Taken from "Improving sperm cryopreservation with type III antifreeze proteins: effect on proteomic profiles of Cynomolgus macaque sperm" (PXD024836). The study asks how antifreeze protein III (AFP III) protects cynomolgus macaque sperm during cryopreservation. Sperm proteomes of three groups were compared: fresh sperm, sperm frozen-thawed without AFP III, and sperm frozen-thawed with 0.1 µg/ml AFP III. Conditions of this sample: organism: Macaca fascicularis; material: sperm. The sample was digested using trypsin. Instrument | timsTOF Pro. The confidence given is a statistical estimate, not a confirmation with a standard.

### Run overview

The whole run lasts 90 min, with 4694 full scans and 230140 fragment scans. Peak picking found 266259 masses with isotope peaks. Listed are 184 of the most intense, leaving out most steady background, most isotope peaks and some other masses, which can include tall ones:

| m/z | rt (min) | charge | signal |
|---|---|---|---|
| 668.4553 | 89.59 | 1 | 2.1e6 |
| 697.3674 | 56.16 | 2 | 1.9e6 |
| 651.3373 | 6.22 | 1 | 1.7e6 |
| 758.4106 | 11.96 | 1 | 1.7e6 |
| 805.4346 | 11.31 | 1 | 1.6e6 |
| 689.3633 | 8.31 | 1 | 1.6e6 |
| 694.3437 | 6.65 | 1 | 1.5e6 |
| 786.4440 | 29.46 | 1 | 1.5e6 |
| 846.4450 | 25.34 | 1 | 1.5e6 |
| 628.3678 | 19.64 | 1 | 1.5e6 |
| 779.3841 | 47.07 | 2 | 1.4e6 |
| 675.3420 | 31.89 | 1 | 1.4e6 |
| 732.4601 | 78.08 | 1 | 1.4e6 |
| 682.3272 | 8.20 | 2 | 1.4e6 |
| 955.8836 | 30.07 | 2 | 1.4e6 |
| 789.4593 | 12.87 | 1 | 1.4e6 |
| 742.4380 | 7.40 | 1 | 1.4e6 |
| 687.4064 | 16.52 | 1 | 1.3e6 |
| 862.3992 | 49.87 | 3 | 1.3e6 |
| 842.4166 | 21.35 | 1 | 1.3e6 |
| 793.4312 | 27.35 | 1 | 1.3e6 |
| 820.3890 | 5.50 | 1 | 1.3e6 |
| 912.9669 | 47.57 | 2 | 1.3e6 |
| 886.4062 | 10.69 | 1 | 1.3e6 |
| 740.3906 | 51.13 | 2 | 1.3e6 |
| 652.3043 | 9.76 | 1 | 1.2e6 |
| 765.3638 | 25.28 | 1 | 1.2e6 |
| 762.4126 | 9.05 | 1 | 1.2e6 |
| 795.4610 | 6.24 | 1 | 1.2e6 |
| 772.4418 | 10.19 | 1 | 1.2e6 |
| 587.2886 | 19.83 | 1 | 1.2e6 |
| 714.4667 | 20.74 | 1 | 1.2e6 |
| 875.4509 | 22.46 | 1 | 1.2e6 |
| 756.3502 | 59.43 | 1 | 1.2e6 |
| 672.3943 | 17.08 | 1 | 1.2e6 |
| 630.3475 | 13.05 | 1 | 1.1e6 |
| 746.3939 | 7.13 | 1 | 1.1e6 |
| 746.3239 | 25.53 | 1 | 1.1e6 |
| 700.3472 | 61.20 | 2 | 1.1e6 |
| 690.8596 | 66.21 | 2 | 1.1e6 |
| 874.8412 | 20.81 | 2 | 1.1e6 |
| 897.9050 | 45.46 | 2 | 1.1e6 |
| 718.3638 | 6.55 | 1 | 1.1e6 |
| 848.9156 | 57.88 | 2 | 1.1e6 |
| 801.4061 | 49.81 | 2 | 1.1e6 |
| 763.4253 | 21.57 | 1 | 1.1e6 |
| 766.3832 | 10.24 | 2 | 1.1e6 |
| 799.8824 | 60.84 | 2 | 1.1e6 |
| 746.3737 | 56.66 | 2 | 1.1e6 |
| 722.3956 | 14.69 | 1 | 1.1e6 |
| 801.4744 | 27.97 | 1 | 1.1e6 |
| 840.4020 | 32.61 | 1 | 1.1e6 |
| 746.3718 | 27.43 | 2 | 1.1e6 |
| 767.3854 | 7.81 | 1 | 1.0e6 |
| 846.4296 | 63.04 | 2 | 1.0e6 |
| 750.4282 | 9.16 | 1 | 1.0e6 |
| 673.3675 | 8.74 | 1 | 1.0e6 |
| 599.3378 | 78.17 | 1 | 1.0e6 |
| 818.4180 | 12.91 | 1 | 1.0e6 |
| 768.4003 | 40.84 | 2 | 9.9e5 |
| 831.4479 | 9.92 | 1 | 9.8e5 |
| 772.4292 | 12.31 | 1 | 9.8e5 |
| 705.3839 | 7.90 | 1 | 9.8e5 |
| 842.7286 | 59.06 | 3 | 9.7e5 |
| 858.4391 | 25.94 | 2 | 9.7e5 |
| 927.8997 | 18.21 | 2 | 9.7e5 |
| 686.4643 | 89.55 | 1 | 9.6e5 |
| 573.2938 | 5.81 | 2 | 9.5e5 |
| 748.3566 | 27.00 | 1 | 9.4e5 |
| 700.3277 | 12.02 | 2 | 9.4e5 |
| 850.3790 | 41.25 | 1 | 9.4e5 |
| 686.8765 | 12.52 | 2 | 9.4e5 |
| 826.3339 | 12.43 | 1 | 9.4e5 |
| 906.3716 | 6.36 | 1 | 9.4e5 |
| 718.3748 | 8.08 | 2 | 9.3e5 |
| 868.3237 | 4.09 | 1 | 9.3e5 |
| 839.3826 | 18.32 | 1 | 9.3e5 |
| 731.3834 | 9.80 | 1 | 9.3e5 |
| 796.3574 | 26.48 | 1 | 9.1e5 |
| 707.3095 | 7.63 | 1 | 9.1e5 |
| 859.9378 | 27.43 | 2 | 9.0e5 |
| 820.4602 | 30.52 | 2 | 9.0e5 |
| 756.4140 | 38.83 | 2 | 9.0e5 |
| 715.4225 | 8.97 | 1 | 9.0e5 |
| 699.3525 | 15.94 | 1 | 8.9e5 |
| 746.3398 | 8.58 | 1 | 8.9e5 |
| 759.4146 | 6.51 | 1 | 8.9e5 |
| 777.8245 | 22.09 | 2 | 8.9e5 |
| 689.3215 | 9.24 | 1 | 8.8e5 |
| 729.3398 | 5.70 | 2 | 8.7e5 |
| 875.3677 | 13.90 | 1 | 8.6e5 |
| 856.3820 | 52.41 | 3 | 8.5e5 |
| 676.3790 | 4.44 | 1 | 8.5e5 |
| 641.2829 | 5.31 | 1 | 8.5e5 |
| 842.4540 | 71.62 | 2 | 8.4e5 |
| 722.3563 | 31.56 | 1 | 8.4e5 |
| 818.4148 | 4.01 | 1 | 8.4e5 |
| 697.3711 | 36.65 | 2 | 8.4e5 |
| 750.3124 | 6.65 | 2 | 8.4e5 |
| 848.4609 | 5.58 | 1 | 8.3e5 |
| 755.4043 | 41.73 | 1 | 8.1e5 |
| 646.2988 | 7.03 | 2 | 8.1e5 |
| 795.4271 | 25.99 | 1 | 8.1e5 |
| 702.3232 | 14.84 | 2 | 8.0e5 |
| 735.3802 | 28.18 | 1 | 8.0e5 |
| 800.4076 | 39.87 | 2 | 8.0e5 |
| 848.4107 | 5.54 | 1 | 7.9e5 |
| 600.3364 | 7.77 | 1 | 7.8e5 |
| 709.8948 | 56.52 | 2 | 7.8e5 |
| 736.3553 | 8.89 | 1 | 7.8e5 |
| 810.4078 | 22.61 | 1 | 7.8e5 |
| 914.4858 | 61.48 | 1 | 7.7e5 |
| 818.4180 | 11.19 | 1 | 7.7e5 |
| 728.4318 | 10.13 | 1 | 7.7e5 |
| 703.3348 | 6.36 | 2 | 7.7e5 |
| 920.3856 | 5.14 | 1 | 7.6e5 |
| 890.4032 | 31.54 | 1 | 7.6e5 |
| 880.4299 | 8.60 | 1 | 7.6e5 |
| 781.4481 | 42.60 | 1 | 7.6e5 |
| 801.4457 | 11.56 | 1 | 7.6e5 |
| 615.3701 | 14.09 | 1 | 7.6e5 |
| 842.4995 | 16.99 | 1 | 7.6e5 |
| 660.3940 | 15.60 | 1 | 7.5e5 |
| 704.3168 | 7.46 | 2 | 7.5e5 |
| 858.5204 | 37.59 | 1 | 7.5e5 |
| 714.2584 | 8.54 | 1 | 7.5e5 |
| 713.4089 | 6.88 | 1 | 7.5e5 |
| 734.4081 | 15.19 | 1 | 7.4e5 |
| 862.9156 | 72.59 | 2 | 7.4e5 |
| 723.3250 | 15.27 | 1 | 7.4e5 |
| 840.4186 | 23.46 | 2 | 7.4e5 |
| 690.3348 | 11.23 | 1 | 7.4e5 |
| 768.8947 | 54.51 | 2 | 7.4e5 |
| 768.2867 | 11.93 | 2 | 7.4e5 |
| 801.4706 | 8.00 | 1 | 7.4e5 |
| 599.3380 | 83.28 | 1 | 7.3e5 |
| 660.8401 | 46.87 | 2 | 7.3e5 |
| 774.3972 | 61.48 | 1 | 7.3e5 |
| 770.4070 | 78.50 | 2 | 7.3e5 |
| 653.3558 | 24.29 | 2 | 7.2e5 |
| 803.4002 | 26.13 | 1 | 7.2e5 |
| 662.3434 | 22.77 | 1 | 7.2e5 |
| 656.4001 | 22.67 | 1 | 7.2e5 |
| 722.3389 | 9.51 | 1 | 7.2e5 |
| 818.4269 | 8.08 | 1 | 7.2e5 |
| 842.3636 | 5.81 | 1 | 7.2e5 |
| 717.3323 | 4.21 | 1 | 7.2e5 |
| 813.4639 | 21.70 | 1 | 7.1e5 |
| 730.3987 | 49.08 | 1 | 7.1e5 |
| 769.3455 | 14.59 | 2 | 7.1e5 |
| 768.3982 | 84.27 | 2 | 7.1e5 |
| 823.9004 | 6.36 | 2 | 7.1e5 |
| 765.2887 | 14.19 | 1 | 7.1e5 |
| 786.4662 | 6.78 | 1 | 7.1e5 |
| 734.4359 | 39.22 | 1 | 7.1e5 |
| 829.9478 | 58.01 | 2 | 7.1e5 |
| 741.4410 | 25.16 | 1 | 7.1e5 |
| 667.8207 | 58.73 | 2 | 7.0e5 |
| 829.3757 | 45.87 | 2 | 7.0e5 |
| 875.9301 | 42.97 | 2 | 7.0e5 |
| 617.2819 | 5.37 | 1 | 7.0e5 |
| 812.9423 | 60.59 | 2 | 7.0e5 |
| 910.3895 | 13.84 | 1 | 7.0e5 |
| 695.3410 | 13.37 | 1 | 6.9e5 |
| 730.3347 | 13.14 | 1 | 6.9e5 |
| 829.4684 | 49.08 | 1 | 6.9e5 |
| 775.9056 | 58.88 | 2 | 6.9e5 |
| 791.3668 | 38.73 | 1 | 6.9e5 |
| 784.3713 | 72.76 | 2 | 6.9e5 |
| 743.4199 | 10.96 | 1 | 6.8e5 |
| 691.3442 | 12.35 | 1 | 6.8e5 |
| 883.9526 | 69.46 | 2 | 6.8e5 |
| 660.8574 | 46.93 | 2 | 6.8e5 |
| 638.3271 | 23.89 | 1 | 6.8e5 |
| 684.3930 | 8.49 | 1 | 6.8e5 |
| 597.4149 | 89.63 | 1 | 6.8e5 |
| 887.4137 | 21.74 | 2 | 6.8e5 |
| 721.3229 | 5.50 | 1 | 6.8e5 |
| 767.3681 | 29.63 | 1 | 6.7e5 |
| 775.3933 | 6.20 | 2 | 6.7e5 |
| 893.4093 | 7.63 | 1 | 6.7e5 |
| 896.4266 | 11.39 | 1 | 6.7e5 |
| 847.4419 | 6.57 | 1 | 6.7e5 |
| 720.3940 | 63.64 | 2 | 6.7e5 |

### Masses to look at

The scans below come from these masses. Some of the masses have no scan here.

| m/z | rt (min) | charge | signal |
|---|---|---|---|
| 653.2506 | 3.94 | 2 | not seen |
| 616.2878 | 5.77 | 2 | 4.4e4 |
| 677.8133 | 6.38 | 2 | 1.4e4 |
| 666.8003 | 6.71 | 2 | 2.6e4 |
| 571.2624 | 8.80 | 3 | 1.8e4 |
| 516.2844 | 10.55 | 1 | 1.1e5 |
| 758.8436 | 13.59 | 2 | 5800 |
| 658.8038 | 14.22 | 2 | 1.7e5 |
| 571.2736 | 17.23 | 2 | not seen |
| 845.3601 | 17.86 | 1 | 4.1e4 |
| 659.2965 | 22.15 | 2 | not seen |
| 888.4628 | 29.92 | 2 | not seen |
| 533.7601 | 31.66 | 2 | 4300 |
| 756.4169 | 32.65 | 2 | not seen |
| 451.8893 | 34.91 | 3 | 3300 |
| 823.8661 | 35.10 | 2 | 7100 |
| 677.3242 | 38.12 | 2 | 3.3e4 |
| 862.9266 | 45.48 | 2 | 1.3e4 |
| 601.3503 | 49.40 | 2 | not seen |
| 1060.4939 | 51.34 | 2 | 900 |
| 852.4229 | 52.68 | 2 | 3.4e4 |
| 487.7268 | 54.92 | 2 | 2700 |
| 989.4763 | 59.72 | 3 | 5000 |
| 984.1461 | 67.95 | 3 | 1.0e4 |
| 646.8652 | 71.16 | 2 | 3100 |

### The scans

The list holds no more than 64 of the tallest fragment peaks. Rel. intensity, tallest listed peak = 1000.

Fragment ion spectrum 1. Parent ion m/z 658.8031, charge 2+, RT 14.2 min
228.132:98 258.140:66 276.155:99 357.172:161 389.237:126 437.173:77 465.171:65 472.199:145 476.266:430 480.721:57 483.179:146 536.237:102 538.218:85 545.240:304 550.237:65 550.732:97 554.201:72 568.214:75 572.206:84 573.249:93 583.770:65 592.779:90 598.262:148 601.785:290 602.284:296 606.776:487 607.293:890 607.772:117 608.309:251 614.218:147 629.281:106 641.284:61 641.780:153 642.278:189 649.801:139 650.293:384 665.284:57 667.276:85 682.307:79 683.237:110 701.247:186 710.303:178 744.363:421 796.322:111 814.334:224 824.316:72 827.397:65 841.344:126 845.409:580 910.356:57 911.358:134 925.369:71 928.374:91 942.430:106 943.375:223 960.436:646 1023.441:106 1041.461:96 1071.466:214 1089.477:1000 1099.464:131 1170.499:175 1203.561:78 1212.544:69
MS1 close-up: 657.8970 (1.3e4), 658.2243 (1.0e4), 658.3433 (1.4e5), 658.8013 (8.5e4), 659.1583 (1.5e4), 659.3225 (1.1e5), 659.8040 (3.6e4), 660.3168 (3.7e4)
Annotated peaks: 228.132: b2+; 258.140: y2-H2O+; 276.155: y2+; 357.172: b3+; 389.237: y3+; 472.199: b4+; 476.266: y4+; 480.721: y8++; 483.179: int. EDTH; 536.237: y9-H2O++; 545.240: y9++; 573.249: b5+; 592.779: y10-H2O++; 601.785: y10++; 602.284: y10++ isotope; 649.801: parent-H2O++; 650.293: parent-NH3++; 682.307: a6+; 710.303: b6+; 744.363: y6+; 824.316: b7-NH3+; 827.397: y7-H2O+; 841.344: b7+; 845.409: y7+; 910.356: b8-H2O+; 928.374: b8+; 942.430: y8-H2O+; 960.436: y8+; 1023.441: b9-H2O+; 1041.461: b9+; 1071.466: y9-H2O+; 1089.477: y9+; 1170.499: b10+
Proposed sequence: NLEDTHMSLEK - 99%

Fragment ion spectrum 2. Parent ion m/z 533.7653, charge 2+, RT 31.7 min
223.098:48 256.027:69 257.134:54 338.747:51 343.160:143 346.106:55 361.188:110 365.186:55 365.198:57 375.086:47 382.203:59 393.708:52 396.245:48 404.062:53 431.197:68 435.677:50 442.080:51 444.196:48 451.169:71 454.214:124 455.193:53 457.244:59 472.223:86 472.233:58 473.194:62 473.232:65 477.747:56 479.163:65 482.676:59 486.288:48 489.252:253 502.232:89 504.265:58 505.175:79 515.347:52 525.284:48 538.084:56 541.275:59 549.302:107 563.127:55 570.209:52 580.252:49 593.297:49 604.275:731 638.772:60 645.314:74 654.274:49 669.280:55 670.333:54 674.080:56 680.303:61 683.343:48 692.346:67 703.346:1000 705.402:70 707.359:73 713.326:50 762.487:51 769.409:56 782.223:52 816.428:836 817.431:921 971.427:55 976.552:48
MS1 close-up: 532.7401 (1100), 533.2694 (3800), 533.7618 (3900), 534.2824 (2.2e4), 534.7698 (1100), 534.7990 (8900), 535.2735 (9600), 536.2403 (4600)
Annotated peaks: 343.160: int. VDQ; 472.233: y3-NH3+; 489.252: y3+; 604.275: y4+; 703.346: y5+; 816.428: y6+
Proposed sequence: SYLVDQWR - 98%

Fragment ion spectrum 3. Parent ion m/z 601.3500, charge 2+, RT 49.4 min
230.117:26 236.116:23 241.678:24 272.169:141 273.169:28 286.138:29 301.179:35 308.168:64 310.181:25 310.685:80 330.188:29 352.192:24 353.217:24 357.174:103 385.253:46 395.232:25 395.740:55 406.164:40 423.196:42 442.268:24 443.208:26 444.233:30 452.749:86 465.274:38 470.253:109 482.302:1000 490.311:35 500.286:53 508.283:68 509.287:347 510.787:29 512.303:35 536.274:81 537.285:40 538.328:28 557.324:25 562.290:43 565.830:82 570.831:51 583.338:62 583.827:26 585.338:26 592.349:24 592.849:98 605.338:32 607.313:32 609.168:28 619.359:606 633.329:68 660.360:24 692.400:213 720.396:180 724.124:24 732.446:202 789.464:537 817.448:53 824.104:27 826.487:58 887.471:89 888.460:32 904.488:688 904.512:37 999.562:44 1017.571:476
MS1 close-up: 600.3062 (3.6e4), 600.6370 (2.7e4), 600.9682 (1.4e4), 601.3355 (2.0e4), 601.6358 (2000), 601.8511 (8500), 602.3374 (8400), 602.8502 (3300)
Annotated peaks: 272.169: y2+; 286.138: int. LDG; 308.168: int. GLH; 310.181: y5++; 385.253: y3+; 395.232: y7++; 423.196: int. DGLH; 444.233: y8-NH3++; 452.749: y8++; 465.274: y4-NH3+; 470.253: b5+; 482.302: y4+; 500.286: y9-H2O++; 509.287: y9++; 557.324: y10-NH3++; 565.830: y10++; 583.338: b6+; 592.349: parent-H2O++; 619.359: y5+; 692.400: a7+; 720.396: b7+; 732.446: y6+; 789.464: y7+; 817.448: b8+; 887.471: y8-NH3+; 904.488: y8+; 999.562: y9-H2O+; 1017.571: y9+
Proposed sequence: ALLDGLHPLPR - 99%

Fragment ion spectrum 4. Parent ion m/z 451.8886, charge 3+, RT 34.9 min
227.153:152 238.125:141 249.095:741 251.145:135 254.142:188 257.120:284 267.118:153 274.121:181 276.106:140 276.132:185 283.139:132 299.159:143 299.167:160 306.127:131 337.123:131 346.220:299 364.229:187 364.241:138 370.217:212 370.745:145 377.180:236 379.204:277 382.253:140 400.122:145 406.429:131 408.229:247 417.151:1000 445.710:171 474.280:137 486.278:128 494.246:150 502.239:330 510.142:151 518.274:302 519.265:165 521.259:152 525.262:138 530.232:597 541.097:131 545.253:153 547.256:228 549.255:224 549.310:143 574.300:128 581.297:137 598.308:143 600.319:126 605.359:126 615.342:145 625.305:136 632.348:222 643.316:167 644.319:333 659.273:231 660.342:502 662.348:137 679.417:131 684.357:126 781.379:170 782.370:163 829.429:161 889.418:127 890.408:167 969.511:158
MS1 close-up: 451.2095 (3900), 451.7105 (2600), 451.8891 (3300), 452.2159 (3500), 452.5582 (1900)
Annotated peaks: 257.120: y2+; 276.132: b2+; 417.151: y3+; 445.710: y7-H2O++; 530.232: y4+; 574.300: b5+; 625.305: y5-H2O+; 643.316: y5+; 890.408: y7-H2O+
Proposed sequence: FQGLQHLLC[Carbamidomethyl]TH - 99%

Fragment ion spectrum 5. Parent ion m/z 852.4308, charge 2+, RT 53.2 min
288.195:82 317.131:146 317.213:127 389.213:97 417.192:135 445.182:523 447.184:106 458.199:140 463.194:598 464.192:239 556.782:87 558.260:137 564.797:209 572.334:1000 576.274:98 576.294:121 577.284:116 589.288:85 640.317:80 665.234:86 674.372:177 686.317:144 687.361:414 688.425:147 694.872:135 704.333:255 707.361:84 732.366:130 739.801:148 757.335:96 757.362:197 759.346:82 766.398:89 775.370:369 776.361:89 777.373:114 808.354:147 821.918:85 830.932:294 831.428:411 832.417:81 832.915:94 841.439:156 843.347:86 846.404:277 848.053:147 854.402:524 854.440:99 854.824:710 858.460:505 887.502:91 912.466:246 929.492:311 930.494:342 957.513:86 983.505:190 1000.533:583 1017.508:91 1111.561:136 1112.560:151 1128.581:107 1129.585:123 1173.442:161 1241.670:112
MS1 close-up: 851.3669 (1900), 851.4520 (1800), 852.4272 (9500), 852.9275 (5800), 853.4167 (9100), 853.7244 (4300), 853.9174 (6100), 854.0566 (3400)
Annotated peaks: 317.213: y3+; 389.213: int. FLQ; 445.182: b3-H2O+; 463.194: b3+; 558.260: b4-H2O+; 564.797: y11++; 572.334: y6+; 576.274: b4+; 686.317: b5-H2O+; 687.361: y7+; 694.872: y13++; 704.333: b5+; 757.362: b6-H2O+; 775.370: b6+; 841.439: y8-NH3+; 846.404: b7+; 858.460: y8+; 912.466: y9-NH3+; 929.492: y9+; 930.494: y9+ isotope; 983.505: y10-NH3+; 1000.533: y10+; 1017.508: b8+; 1111.561: y11-NH3+; 1112.560: y11-NH3+ isotope; 1128.581: y11+; 1129.585: y11+ isotope; 1241.670: y12+
Proposed sequence: EWFLQAAK[Carbamyl]DPSAVAK - 90%

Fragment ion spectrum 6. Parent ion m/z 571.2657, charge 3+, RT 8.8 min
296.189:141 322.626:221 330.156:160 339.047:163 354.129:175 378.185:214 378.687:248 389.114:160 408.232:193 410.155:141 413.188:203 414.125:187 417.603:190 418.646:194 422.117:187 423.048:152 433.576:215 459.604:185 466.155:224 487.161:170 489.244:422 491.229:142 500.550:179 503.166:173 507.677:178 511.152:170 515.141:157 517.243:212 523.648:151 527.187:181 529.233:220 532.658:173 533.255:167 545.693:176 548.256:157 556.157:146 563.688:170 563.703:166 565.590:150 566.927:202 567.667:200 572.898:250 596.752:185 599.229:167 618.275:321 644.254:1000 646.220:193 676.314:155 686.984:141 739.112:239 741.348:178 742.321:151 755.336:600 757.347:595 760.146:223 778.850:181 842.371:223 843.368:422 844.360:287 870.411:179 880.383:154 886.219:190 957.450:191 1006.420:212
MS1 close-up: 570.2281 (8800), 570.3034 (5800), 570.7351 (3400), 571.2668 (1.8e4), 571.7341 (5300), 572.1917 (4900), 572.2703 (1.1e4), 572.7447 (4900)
Annotated peaks: 489.244: y4+; 529.233: b4+; 565.590: parent-NH3+++; 618.275: y5+; 644.254: b5+; 676.314: b11++; 755.336: y6+; 757.347: b6+; 842.371: y7+; 870.411: b7+; 957.450: b8+
Proposed sequence: DREQDLLSHEQEGR - 99%

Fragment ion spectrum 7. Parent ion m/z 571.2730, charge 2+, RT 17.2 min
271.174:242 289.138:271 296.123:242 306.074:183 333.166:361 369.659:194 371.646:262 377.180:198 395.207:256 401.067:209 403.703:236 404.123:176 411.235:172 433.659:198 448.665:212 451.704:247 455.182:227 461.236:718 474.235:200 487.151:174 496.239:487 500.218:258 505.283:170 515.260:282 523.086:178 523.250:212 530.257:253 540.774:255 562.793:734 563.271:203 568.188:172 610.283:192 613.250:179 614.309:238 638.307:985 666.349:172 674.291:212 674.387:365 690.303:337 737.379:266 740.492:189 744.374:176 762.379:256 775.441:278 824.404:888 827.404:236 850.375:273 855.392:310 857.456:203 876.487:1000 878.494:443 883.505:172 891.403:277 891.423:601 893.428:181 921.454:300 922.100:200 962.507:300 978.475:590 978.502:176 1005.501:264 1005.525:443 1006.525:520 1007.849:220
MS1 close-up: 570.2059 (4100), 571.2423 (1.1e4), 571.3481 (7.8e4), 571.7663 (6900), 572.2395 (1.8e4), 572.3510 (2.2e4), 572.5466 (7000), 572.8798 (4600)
Annotated peaks: 377.180: int. AAYA; 403.703: y8-H2O++; 461.236: y9++; 496.239: y4+; 638.307: y6+; 737.379: y7+; 824.404: y8+; 921.454: y9+; 978.502: y10+
Proposed sequence: YGPSVAAYADK - 99%

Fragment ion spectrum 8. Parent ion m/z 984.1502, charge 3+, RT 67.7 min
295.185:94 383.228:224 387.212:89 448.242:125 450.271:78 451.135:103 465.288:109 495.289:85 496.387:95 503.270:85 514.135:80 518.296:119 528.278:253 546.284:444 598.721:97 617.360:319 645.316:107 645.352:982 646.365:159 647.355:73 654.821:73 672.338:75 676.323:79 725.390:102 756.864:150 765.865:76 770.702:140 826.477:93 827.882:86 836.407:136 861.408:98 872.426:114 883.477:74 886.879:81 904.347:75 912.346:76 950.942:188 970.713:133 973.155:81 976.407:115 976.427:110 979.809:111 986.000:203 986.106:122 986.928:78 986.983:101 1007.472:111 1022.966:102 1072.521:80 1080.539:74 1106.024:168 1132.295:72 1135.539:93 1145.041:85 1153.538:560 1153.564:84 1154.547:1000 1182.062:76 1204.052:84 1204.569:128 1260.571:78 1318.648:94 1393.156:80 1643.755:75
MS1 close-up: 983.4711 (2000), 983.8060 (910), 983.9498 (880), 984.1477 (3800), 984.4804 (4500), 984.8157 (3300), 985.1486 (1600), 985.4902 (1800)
Annotated peaks: 383.228: b4+; 528.278: b5-H2O+; 546.284: b5+; 617.360: a6+; 645.352: b6+; 654.821: y11++; 861.408: y7-H2O+; 1007.472: y8+; 1145.041: y20-NH3++; 1153.564: y20++
Proposed sequence: APITYVPPEDSMDLLTTVQAHYTYPK - 60%

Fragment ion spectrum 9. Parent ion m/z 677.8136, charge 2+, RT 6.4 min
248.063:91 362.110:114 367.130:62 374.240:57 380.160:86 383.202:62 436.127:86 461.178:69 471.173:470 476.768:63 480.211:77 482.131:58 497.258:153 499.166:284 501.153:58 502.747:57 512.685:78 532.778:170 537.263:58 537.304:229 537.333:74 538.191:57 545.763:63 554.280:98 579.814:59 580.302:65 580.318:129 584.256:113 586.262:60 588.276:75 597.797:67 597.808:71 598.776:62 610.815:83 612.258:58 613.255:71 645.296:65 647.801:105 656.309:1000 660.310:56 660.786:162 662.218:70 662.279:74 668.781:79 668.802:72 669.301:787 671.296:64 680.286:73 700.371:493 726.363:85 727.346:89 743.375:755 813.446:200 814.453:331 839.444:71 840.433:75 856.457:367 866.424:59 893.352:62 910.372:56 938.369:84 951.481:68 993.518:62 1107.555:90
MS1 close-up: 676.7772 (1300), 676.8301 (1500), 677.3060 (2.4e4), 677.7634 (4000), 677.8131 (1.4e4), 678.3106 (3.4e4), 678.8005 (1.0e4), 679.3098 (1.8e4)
Annotated peaks: 248.063: b2+; 362.110: b3+; 461.178: b7-NH3++; 471.173: a4+; 482.131: b4-NH3+; 497.258: y7++; 499.166: b4+; 545.763: y8-NH3++; 554.280: y8++; 580.318: y4+; 584.256: a5+; 597.808: y9++; 612.258: b5+; 668.802: parent-H2O++; 669.301: parent-NH3++; 726.363: y5-NH3+; 743.375: y5+; 839.444: y6-NH3+; 856.457: y6+; 910.372: a7+; 938.369: b7+; 993.518: y7+; 1107.555: y8+
Proposed sequence: C[Carbamidomethyl]SNHIYYAK[Carbamyl]R - 85%

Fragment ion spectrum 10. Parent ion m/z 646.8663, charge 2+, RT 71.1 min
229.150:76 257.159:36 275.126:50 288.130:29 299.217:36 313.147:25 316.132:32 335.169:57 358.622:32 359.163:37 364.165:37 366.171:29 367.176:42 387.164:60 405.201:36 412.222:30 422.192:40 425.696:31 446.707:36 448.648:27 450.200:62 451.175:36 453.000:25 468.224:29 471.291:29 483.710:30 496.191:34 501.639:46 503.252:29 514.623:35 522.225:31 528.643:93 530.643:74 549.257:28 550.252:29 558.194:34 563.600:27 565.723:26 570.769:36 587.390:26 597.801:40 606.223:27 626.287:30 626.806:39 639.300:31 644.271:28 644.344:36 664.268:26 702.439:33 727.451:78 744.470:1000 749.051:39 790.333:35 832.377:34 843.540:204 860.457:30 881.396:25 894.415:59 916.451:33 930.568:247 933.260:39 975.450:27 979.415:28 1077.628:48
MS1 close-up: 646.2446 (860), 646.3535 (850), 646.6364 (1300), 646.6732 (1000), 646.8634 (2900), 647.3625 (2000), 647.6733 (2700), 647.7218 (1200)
Annotated peaks: 257.159: y2-NH3+; 450.200: b5+; 471.291: int. PFLI; 549.257: b6+; 727.451: y6-NH3+; 744.470: y6+; 843.540: y7+; 930.568: y8+; 1077.628: y9+
Proposed sequence: GSAFSVPFLIVR - 75%

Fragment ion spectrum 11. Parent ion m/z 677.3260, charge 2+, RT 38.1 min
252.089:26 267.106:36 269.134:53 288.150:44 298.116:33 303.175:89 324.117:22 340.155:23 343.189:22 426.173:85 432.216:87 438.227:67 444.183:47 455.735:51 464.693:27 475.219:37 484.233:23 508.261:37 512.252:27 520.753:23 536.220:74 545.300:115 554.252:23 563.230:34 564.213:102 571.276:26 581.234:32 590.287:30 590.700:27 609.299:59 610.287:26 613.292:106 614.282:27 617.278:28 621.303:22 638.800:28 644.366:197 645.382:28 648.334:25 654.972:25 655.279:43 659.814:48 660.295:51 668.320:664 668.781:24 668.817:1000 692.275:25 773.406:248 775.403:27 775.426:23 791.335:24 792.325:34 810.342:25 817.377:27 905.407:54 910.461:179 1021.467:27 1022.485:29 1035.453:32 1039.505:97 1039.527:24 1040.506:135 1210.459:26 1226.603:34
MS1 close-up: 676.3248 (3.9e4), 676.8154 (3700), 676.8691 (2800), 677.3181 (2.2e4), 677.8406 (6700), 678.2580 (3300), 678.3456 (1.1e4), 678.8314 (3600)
Annotated peaks: 267.106: int. EH; 298.116: b2-NH3+; 303.175: y2+; 426.173: b3-H2O+; 432.216: y3+; 444.183: b3+; 455.735: y7++; 545.300: y4+; 563.230: b4-H2O+; 564.213: b4-NH3+; 581.234: b4+; 613.292: y9++; 644.366: y5+; 668.320: parent-H2O++; 668.817: parent-NH3++; 692.275: b5-H2O+; 773.406: y6+; 791.335: b6-H2O+; 792.325: b6-NH3+; 905.407: b7-NH3+; 910.461: y7+; 1022.485: y8-NH3+; 1039.505: y8+
Proposed sequence: QWEHEVLEQR - 99%

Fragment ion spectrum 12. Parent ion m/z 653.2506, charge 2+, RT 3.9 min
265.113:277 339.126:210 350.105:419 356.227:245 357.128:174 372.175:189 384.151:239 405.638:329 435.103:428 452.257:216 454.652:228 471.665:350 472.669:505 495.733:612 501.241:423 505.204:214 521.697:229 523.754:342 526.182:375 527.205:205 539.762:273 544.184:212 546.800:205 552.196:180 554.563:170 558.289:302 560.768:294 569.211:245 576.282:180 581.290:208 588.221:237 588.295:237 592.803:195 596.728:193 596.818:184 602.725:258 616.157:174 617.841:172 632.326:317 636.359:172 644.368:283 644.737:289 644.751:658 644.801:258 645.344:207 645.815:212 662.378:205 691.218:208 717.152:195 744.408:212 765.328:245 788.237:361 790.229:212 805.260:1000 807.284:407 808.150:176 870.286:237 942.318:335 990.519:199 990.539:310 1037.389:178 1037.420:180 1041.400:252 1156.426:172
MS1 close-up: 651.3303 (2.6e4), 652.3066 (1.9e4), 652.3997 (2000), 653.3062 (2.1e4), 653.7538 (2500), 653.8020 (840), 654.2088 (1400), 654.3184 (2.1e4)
Annotated peaks: 265.113: b2+; 384.151: y3+; 435.103: int. C[Carbamidomethyl]C[Carbamidomethyl]N; 471.665: y7++; 501.241: b4+; 544.184: y4+; 602.725: y9++; 644.751: parent-NH3++; 788.237: y6-NH3+; 805.260: y6+; 942.318: y7+; 1041.400: y8+; 1156.426: b9-NH3+
Proposed sequence: TYVHTC[Carbamidomethyl]C[Carbamidomethyl]NHN - 98%

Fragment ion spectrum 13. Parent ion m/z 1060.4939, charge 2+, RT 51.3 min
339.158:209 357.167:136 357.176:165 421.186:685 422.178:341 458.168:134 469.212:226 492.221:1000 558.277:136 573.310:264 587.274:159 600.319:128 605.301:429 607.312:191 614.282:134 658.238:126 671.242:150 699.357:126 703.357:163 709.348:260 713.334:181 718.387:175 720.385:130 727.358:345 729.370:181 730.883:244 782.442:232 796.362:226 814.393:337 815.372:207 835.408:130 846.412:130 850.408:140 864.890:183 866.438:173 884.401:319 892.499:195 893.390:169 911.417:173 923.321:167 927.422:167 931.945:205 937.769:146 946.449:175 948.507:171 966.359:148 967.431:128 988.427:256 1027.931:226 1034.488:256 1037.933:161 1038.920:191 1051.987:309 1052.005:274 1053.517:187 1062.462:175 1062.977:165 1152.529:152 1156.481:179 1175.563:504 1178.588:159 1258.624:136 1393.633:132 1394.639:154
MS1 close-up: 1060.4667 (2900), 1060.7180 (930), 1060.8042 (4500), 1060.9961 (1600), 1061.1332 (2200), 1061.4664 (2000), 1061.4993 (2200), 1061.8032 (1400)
Annotated peaks: 339.158: b3-H2O+; 357.176: b3+; 421.186: y3+; 492.221: y4+; 605.301: y5+; 709.348: b6-H2O+; 718.387: y6+; 727.358: b6+; 814.393: b7+; 927.422: b8-H2O+; 931.945: y17++; 1051.987: parent-NH3++; 1156.481: b11-H2O+; 1175.563: y11+; 1393.633: y13+; 1394.639: y13+ isotope
Proposed sequence: EQVLQESMGGDDILLAC[Carbamidomethyl]NK - 99%

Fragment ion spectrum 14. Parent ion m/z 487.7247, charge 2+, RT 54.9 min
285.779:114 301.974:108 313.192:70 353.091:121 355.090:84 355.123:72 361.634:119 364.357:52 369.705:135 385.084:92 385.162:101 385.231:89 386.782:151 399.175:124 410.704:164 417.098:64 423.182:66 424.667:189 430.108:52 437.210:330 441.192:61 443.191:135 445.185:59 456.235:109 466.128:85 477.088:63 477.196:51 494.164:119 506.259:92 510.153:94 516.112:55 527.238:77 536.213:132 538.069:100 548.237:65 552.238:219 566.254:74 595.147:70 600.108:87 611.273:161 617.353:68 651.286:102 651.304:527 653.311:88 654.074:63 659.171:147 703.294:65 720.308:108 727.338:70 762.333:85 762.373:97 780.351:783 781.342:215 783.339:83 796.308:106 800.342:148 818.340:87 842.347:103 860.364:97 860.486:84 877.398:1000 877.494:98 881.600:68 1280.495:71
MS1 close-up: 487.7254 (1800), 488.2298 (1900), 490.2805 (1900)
Annotated peaks: 437.210: y3+; 441.192: int. PEVD; 477.196: int. VDFD; 552.238: y4+; 651.304: y5+; 703.294: int. PEVDFD; 762.333: y6-H2O+; 780.351: y6+; 800.342: b7+; 860.364: y7-NH3+; 877.398: y7+
Proposed sequence: PPEVDFDR - 99%

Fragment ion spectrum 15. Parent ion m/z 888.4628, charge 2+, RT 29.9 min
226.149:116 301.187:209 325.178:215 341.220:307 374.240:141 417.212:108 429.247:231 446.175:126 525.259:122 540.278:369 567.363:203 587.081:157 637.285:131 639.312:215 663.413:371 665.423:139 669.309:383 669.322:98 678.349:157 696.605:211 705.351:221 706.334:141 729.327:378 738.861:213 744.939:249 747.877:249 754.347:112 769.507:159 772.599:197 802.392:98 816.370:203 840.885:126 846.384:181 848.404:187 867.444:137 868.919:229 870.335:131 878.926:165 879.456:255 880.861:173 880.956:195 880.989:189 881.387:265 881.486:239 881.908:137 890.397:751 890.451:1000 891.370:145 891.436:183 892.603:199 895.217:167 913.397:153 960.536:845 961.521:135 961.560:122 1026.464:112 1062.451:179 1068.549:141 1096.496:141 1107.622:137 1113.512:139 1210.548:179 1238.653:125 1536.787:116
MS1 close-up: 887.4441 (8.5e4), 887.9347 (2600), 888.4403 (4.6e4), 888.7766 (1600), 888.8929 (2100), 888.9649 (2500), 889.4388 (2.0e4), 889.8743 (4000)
Annotated peaks: 341.220: y3+; 540.278: b5+; 663.413: y6+; 669.322: b6+; 879.456: parent-H2O++; 960.536: y9+; 1096.496: b10-NH3+; 1107.622: y10+; 1113.512: b10+
Proposed sequence: SPVQQEFPAEPPKPPK - 35%

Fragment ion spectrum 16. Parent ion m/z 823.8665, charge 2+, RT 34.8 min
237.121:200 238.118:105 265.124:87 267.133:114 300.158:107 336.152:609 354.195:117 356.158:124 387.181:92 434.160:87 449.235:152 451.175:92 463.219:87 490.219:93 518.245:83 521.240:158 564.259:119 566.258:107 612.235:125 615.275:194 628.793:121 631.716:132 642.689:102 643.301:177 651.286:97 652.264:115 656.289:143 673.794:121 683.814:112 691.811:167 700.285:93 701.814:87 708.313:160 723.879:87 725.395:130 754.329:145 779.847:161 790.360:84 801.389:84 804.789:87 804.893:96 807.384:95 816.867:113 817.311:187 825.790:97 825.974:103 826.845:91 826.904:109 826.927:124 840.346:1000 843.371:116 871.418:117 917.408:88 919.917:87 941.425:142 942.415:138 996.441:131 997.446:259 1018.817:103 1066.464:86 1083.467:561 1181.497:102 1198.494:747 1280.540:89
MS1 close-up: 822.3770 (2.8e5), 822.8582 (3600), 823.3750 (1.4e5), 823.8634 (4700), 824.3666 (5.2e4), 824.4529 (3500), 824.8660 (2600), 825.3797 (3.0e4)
Annotated peaks: 237.121: a2+; 336.152: b3+; 387.181: int. ALDS; 449.235: b4+; 521.240: y4+; 564.259: b5+; 651.286: b6+; 652.264: y5+; 656.289: y12++; 691.811: y13++; 708.313: b7+; 807.384: b8+; 840.346: y7+; 996.441: y9+; 1083.467: y10+; 1198.494: y11+
Proposed sequence: TYALDSGVSTMNEMK - 99%

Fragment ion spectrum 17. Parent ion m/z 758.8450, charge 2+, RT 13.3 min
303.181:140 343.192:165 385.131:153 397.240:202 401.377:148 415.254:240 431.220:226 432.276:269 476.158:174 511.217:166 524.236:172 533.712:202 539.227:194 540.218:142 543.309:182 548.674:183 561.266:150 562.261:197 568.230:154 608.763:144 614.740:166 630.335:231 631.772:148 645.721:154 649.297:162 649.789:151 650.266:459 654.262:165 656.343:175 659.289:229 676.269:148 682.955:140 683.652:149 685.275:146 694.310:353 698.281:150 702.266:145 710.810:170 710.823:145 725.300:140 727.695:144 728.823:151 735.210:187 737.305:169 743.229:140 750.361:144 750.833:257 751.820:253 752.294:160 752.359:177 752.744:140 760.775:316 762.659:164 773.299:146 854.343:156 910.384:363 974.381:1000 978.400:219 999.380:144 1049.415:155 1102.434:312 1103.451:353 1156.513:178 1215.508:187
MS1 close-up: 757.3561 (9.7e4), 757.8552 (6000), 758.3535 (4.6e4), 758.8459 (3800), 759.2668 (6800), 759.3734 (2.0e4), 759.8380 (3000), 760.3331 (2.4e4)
Annotated peaks: 397.240: b4-H2O+; 415.254: b4+; 543.309: b5+; 630.335: b6+; 649.789: y11-H2O++; 650.266: y11-NH3++; 694.310: y6-CH4SO+; 910.384: y8-CH4SO+; 974.381: y8+; 1102.434: y9+; 1215.508: y10+
Proposed sequence: ISTLQSEGYM[Oxidation]SER - 40%

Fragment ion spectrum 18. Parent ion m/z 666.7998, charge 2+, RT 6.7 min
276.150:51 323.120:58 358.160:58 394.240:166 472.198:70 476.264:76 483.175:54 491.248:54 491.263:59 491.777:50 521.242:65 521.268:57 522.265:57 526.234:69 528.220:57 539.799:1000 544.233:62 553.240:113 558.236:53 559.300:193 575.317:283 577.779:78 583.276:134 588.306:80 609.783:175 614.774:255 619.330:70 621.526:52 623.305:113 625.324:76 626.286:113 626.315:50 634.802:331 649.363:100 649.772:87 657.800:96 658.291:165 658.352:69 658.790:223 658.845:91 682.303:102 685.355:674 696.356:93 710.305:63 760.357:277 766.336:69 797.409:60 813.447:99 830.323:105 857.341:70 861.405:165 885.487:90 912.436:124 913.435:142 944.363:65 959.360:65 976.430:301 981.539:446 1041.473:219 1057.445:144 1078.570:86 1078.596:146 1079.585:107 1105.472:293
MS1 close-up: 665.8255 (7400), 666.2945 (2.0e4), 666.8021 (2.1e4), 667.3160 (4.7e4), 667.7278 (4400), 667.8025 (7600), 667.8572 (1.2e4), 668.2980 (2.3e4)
Against scan 1, the neutral mass is about 15.99 Da heavier. The peaks in common include that scan's b4+, b6+, y2+ and y4+. Moved by the same mass: that scan's b7+ to 857.341, b8+ to 944.363, b9+ to 1057.445, y6+ to 760.357, y7+ to 861.405.
Annotated peaks: 276.150: y2+; 358.160: int. LED; 472.198: b4+; 476.264: y4+; 483.175: int. EDTH; 521.242: y9-CH4SO++; 544.233: y9-H2O++; 553.240: y9++; 559.300: y5-CH4SO+; 577.779: y10-CH4SO++; 609.783: y10++; 623.305: y5+; 634.802: parent-CH4SO++; 657.800: parent-H2O++; 658.291: parent-NH3++; 658.790: parent-NH3++ isotope; 696.356: y6-CH4SO+; 710.305: b6+; 760.357: y6+; 797.409: y7-CH4SO+; 857.341: b7+; 861.405: y7+; 912.436: y8-CH4SO+; 913.435: y8-CH4SO+ isotope; 944.363: b8+; 976.430: y8+; 1041.473: y9-CH4SO+; 1057.445: b9+; 1105.472: y9+
Proposed sequence: NLEDTHM[Oxidation]SLEK - 99%

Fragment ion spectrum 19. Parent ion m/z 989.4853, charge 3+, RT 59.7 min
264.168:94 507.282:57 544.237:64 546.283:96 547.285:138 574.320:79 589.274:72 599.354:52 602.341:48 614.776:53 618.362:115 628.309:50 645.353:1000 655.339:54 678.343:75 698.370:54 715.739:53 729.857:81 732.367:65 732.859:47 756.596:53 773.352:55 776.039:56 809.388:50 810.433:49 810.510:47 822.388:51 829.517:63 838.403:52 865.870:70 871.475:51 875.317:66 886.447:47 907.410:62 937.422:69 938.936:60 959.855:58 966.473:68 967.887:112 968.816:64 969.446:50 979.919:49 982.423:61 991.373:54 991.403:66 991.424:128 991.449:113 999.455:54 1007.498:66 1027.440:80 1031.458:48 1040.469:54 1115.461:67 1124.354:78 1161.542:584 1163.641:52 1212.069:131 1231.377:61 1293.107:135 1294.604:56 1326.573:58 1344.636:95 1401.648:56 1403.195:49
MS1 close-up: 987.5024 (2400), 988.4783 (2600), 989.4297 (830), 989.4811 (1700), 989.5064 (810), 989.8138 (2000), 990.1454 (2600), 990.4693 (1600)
Annotated peaks: 264.168: b3-H2O+; 546.283: b5+; 574.320: int. PITYV; 645.353: b6+; 991.449: y17-NH3++; 1007.498: y8+; 1161.542: y20++; 1401.648: b25-H2O++
Proposed sequence: APITYVPPEDSM[Oxidation]DLLTTVQAHYTYPK - 60%

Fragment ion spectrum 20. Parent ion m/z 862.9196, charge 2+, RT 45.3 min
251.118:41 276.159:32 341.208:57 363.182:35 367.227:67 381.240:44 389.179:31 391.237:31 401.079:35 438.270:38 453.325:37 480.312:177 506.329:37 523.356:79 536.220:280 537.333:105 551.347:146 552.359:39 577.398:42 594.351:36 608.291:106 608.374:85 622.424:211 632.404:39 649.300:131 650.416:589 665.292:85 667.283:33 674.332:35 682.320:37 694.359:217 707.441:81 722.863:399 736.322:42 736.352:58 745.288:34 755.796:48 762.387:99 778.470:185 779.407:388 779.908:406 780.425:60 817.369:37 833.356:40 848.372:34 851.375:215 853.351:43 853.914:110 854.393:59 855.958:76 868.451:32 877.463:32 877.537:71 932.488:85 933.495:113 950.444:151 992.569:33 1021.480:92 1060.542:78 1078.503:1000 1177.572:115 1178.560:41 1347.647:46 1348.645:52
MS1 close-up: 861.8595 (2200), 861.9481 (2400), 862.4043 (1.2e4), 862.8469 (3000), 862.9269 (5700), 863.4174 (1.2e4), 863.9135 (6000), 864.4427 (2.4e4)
Annotated peaks: 251.118: a2+; 536.220: y4+; 649.300: y5+; 665.292: b6+; 674.332: y12++; 762.387: y6+; 833.356: b8-NH3+; 853.914: parent-H2O++; 854.393: parent-NH3++; 932.488: y8+; 1060.542: y9+; 1347.647: y12+; 1348.645: y12+ isotope
Proposed sequence: FMVGTEQGIIISC[Carbamidomethyl]NR - 90%

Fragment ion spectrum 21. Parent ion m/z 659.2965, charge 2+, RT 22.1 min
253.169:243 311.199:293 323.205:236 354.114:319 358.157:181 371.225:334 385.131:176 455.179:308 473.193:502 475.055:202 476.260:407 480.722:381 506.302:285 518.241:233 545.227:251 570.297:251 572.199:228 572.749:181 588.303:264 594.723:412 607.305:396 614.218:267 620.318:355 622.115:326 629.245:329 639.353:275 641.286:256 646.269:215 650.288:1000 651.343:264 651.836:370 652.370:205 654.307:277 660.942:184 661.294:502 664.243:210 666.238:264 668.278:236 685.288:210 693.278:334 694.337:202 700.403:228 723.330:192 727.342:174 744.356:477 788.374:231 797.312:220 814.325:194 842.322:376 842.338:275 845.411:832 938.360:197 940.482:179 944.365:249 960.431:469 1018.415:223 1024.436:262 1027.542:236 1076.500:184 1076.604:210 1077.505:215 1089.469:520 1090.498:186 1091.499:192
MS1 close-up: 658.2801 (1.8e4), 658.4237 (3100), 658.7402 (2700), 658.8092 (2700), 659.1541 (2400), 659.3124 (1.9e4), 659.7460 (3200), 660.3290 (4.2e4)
Compared with scan 1, this peptide measures about 0.99 Da heavier. The peaks in common include that scan's y4+, y6+, y7+, y8+, y8++ and y9+. Moved by the same mass: that scan's b3+ to 358.157, b4+ to 473.193, b7+ to 842.338.
Annotated peaks: 358.157: b3+; 371.225: y3-H2O+; 455.179: b4-H2O+; 473.193: b4+; 476.260: y4+; 480.722: y8++; 607.305: y5+; 650.288: parent-H2O++; 693.278: b6-H2O+; 727.342: y6-NH3+; 744.356: y6+; 842.338: b7+; 845.411: y7+; 960.431: y8+; 1024.436: b9-H2O+; 1089.469: y9+
Proposed sequence: N[Deamidated]LEDTHMSLEK - 98%

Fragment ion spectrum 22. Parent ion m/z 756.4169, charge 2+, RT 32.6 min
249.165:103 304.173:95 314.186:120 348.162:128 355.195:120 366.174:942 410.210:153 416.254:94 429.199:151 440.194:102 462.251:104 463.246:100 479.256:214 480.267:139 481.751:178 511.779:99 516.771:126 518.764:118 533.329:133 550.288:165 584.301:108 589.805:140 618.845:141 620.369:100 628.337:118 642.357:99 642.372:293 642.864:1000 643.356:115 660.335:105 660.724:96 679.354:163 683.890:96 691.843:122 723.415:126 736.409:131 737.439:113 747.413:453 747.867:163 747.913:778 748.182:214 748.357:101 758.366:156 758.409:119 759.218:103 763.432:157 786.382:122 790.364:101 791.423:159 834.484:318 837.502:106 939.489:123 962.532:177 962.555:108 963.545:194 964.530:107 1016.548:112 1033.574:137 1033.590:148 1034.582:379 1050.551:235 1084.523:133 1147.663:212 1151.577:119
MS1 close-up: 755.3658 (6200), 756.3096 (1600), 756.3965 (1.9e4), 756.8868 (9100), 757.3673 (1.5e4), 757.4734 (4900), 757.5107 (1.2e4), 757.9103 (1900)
Annotated peaks: 348.162: b3-H2O+; 366.174: b3+; 479.256: b4+; 481.751: b9-NH3++; 516.771: b10-H2O++; 533.329: y5+; 550.288: b5+; 620.369: y6+; 642.372: y12++; 660.335: b6-H2O+; 747.413: parent-H2O++; 747.913: parent-NH3++; 834.484: y8+; 962.555: y9+; 1016.548: y10-NH3+; 1033.590: y10+; 1050.551: b10+
Proposed sequence: EVHLAQLTSATLTK - 99%

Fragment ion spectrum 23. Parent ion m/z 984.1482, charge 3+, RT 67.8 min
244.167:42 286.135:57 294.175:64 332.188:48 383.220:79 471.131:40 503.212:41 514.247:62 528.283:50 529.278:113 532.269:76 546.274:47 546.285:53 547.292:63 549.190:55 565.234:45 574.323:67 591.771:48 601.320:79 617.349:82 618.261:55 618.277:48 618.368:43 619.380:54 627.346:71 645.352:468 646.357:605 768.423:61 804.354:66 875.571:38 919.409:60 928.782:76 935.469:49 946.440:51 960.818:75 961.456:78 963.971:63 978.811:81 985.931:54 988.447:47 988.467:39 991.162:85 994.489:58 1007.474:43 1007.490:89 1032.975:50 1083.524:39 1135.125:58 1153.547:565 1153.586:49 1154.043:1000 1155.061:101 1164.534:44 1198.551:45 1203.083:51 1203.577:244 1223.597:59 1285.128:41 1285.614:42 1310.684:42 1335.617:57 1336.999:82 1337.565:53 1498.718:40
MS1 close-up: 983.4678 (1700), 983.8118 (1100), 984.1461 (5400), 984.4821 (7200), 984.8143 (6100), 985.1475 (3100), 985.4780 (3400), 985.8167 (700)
Annotated peaks: 244.167: y2+; 383.220: b4+; 528.283: b5-H2O+; 546.285: b5+; 565.234: int. HYTY; 574.323: int. PITYV; 627.346: b6-H2O+; 645.352: b6+; 1007.490: y8+; 1083.524: b10+; 1153.547: y20++; 1154.043: y20++ isotope; 1203.083: y21++
Proposed sequence: APITYVPPEDSMDLLTTVQAHYTYPK - 60%

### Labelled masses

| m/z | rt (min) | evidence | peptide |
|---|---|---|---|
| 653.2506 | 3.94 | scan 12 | TYVHTC[Carbamidomethyl]C[Carbamidomethyl]NHN |
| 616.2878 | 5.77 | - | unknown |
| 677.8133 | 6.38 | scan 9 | C[Carbamidomethyl]SNHIYYAK[Carbamyl]R |
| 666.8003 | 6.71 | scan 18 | NLEDTHM[Oxidation]SLEK |
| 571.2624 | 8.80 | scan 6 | DREQDLLSHEQEGR |
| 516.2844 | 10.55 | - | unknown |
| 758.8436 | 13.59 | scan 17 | ISTLQSEGYM[Oxidation]SER (only a guess) |
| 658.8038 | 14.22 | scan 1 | NLEDTHMSLEK |
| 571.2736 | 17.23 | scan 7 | YGPSVAAYADK |
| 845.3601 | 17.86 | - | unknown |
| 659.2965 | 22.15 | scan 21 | N[Deamidated]LEDTHMSLEK |
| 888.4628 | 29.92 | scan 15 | SPVQQEFPAEPPKPPK (only a guess) |
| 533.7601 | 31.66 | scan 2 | SYLVDQWR |
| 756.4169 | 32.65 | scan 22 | EVHLAQLTSATLTK |
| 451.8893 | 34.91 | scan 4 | FQGLQHLLC[Carbamidomethyl]TH |
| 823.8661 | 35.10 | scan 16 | TYALDSGVSTMNEMK |
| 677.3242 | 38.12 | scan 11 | QWEHEVLEQR |
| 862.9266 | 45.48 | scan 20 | FMVGTEQGIIISC[Carbamidomethyl]NR |
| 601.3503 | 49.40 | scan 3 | ALLDGLHPLPR |
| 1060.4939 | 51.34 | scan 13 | EQVLQESMGGDDILLAC[Carbamidomethyl]NK |
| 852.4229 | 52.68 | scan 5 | EWFLQAAK[Carbamyl]DPSAVAK |
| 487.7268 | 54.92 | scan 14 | PPEVDFDR |
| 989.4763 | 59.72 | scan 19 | APITYVPPEDSM[Oxidation]DLLTTVQAHYTYPK (uncertain) |
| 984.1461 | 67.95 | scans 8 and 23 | APITYVPPEDSMDLLTTVQAHYTYPK (uncertain) |
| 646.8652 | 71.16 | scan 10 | GSAFSVPFLIVR (uncertain) |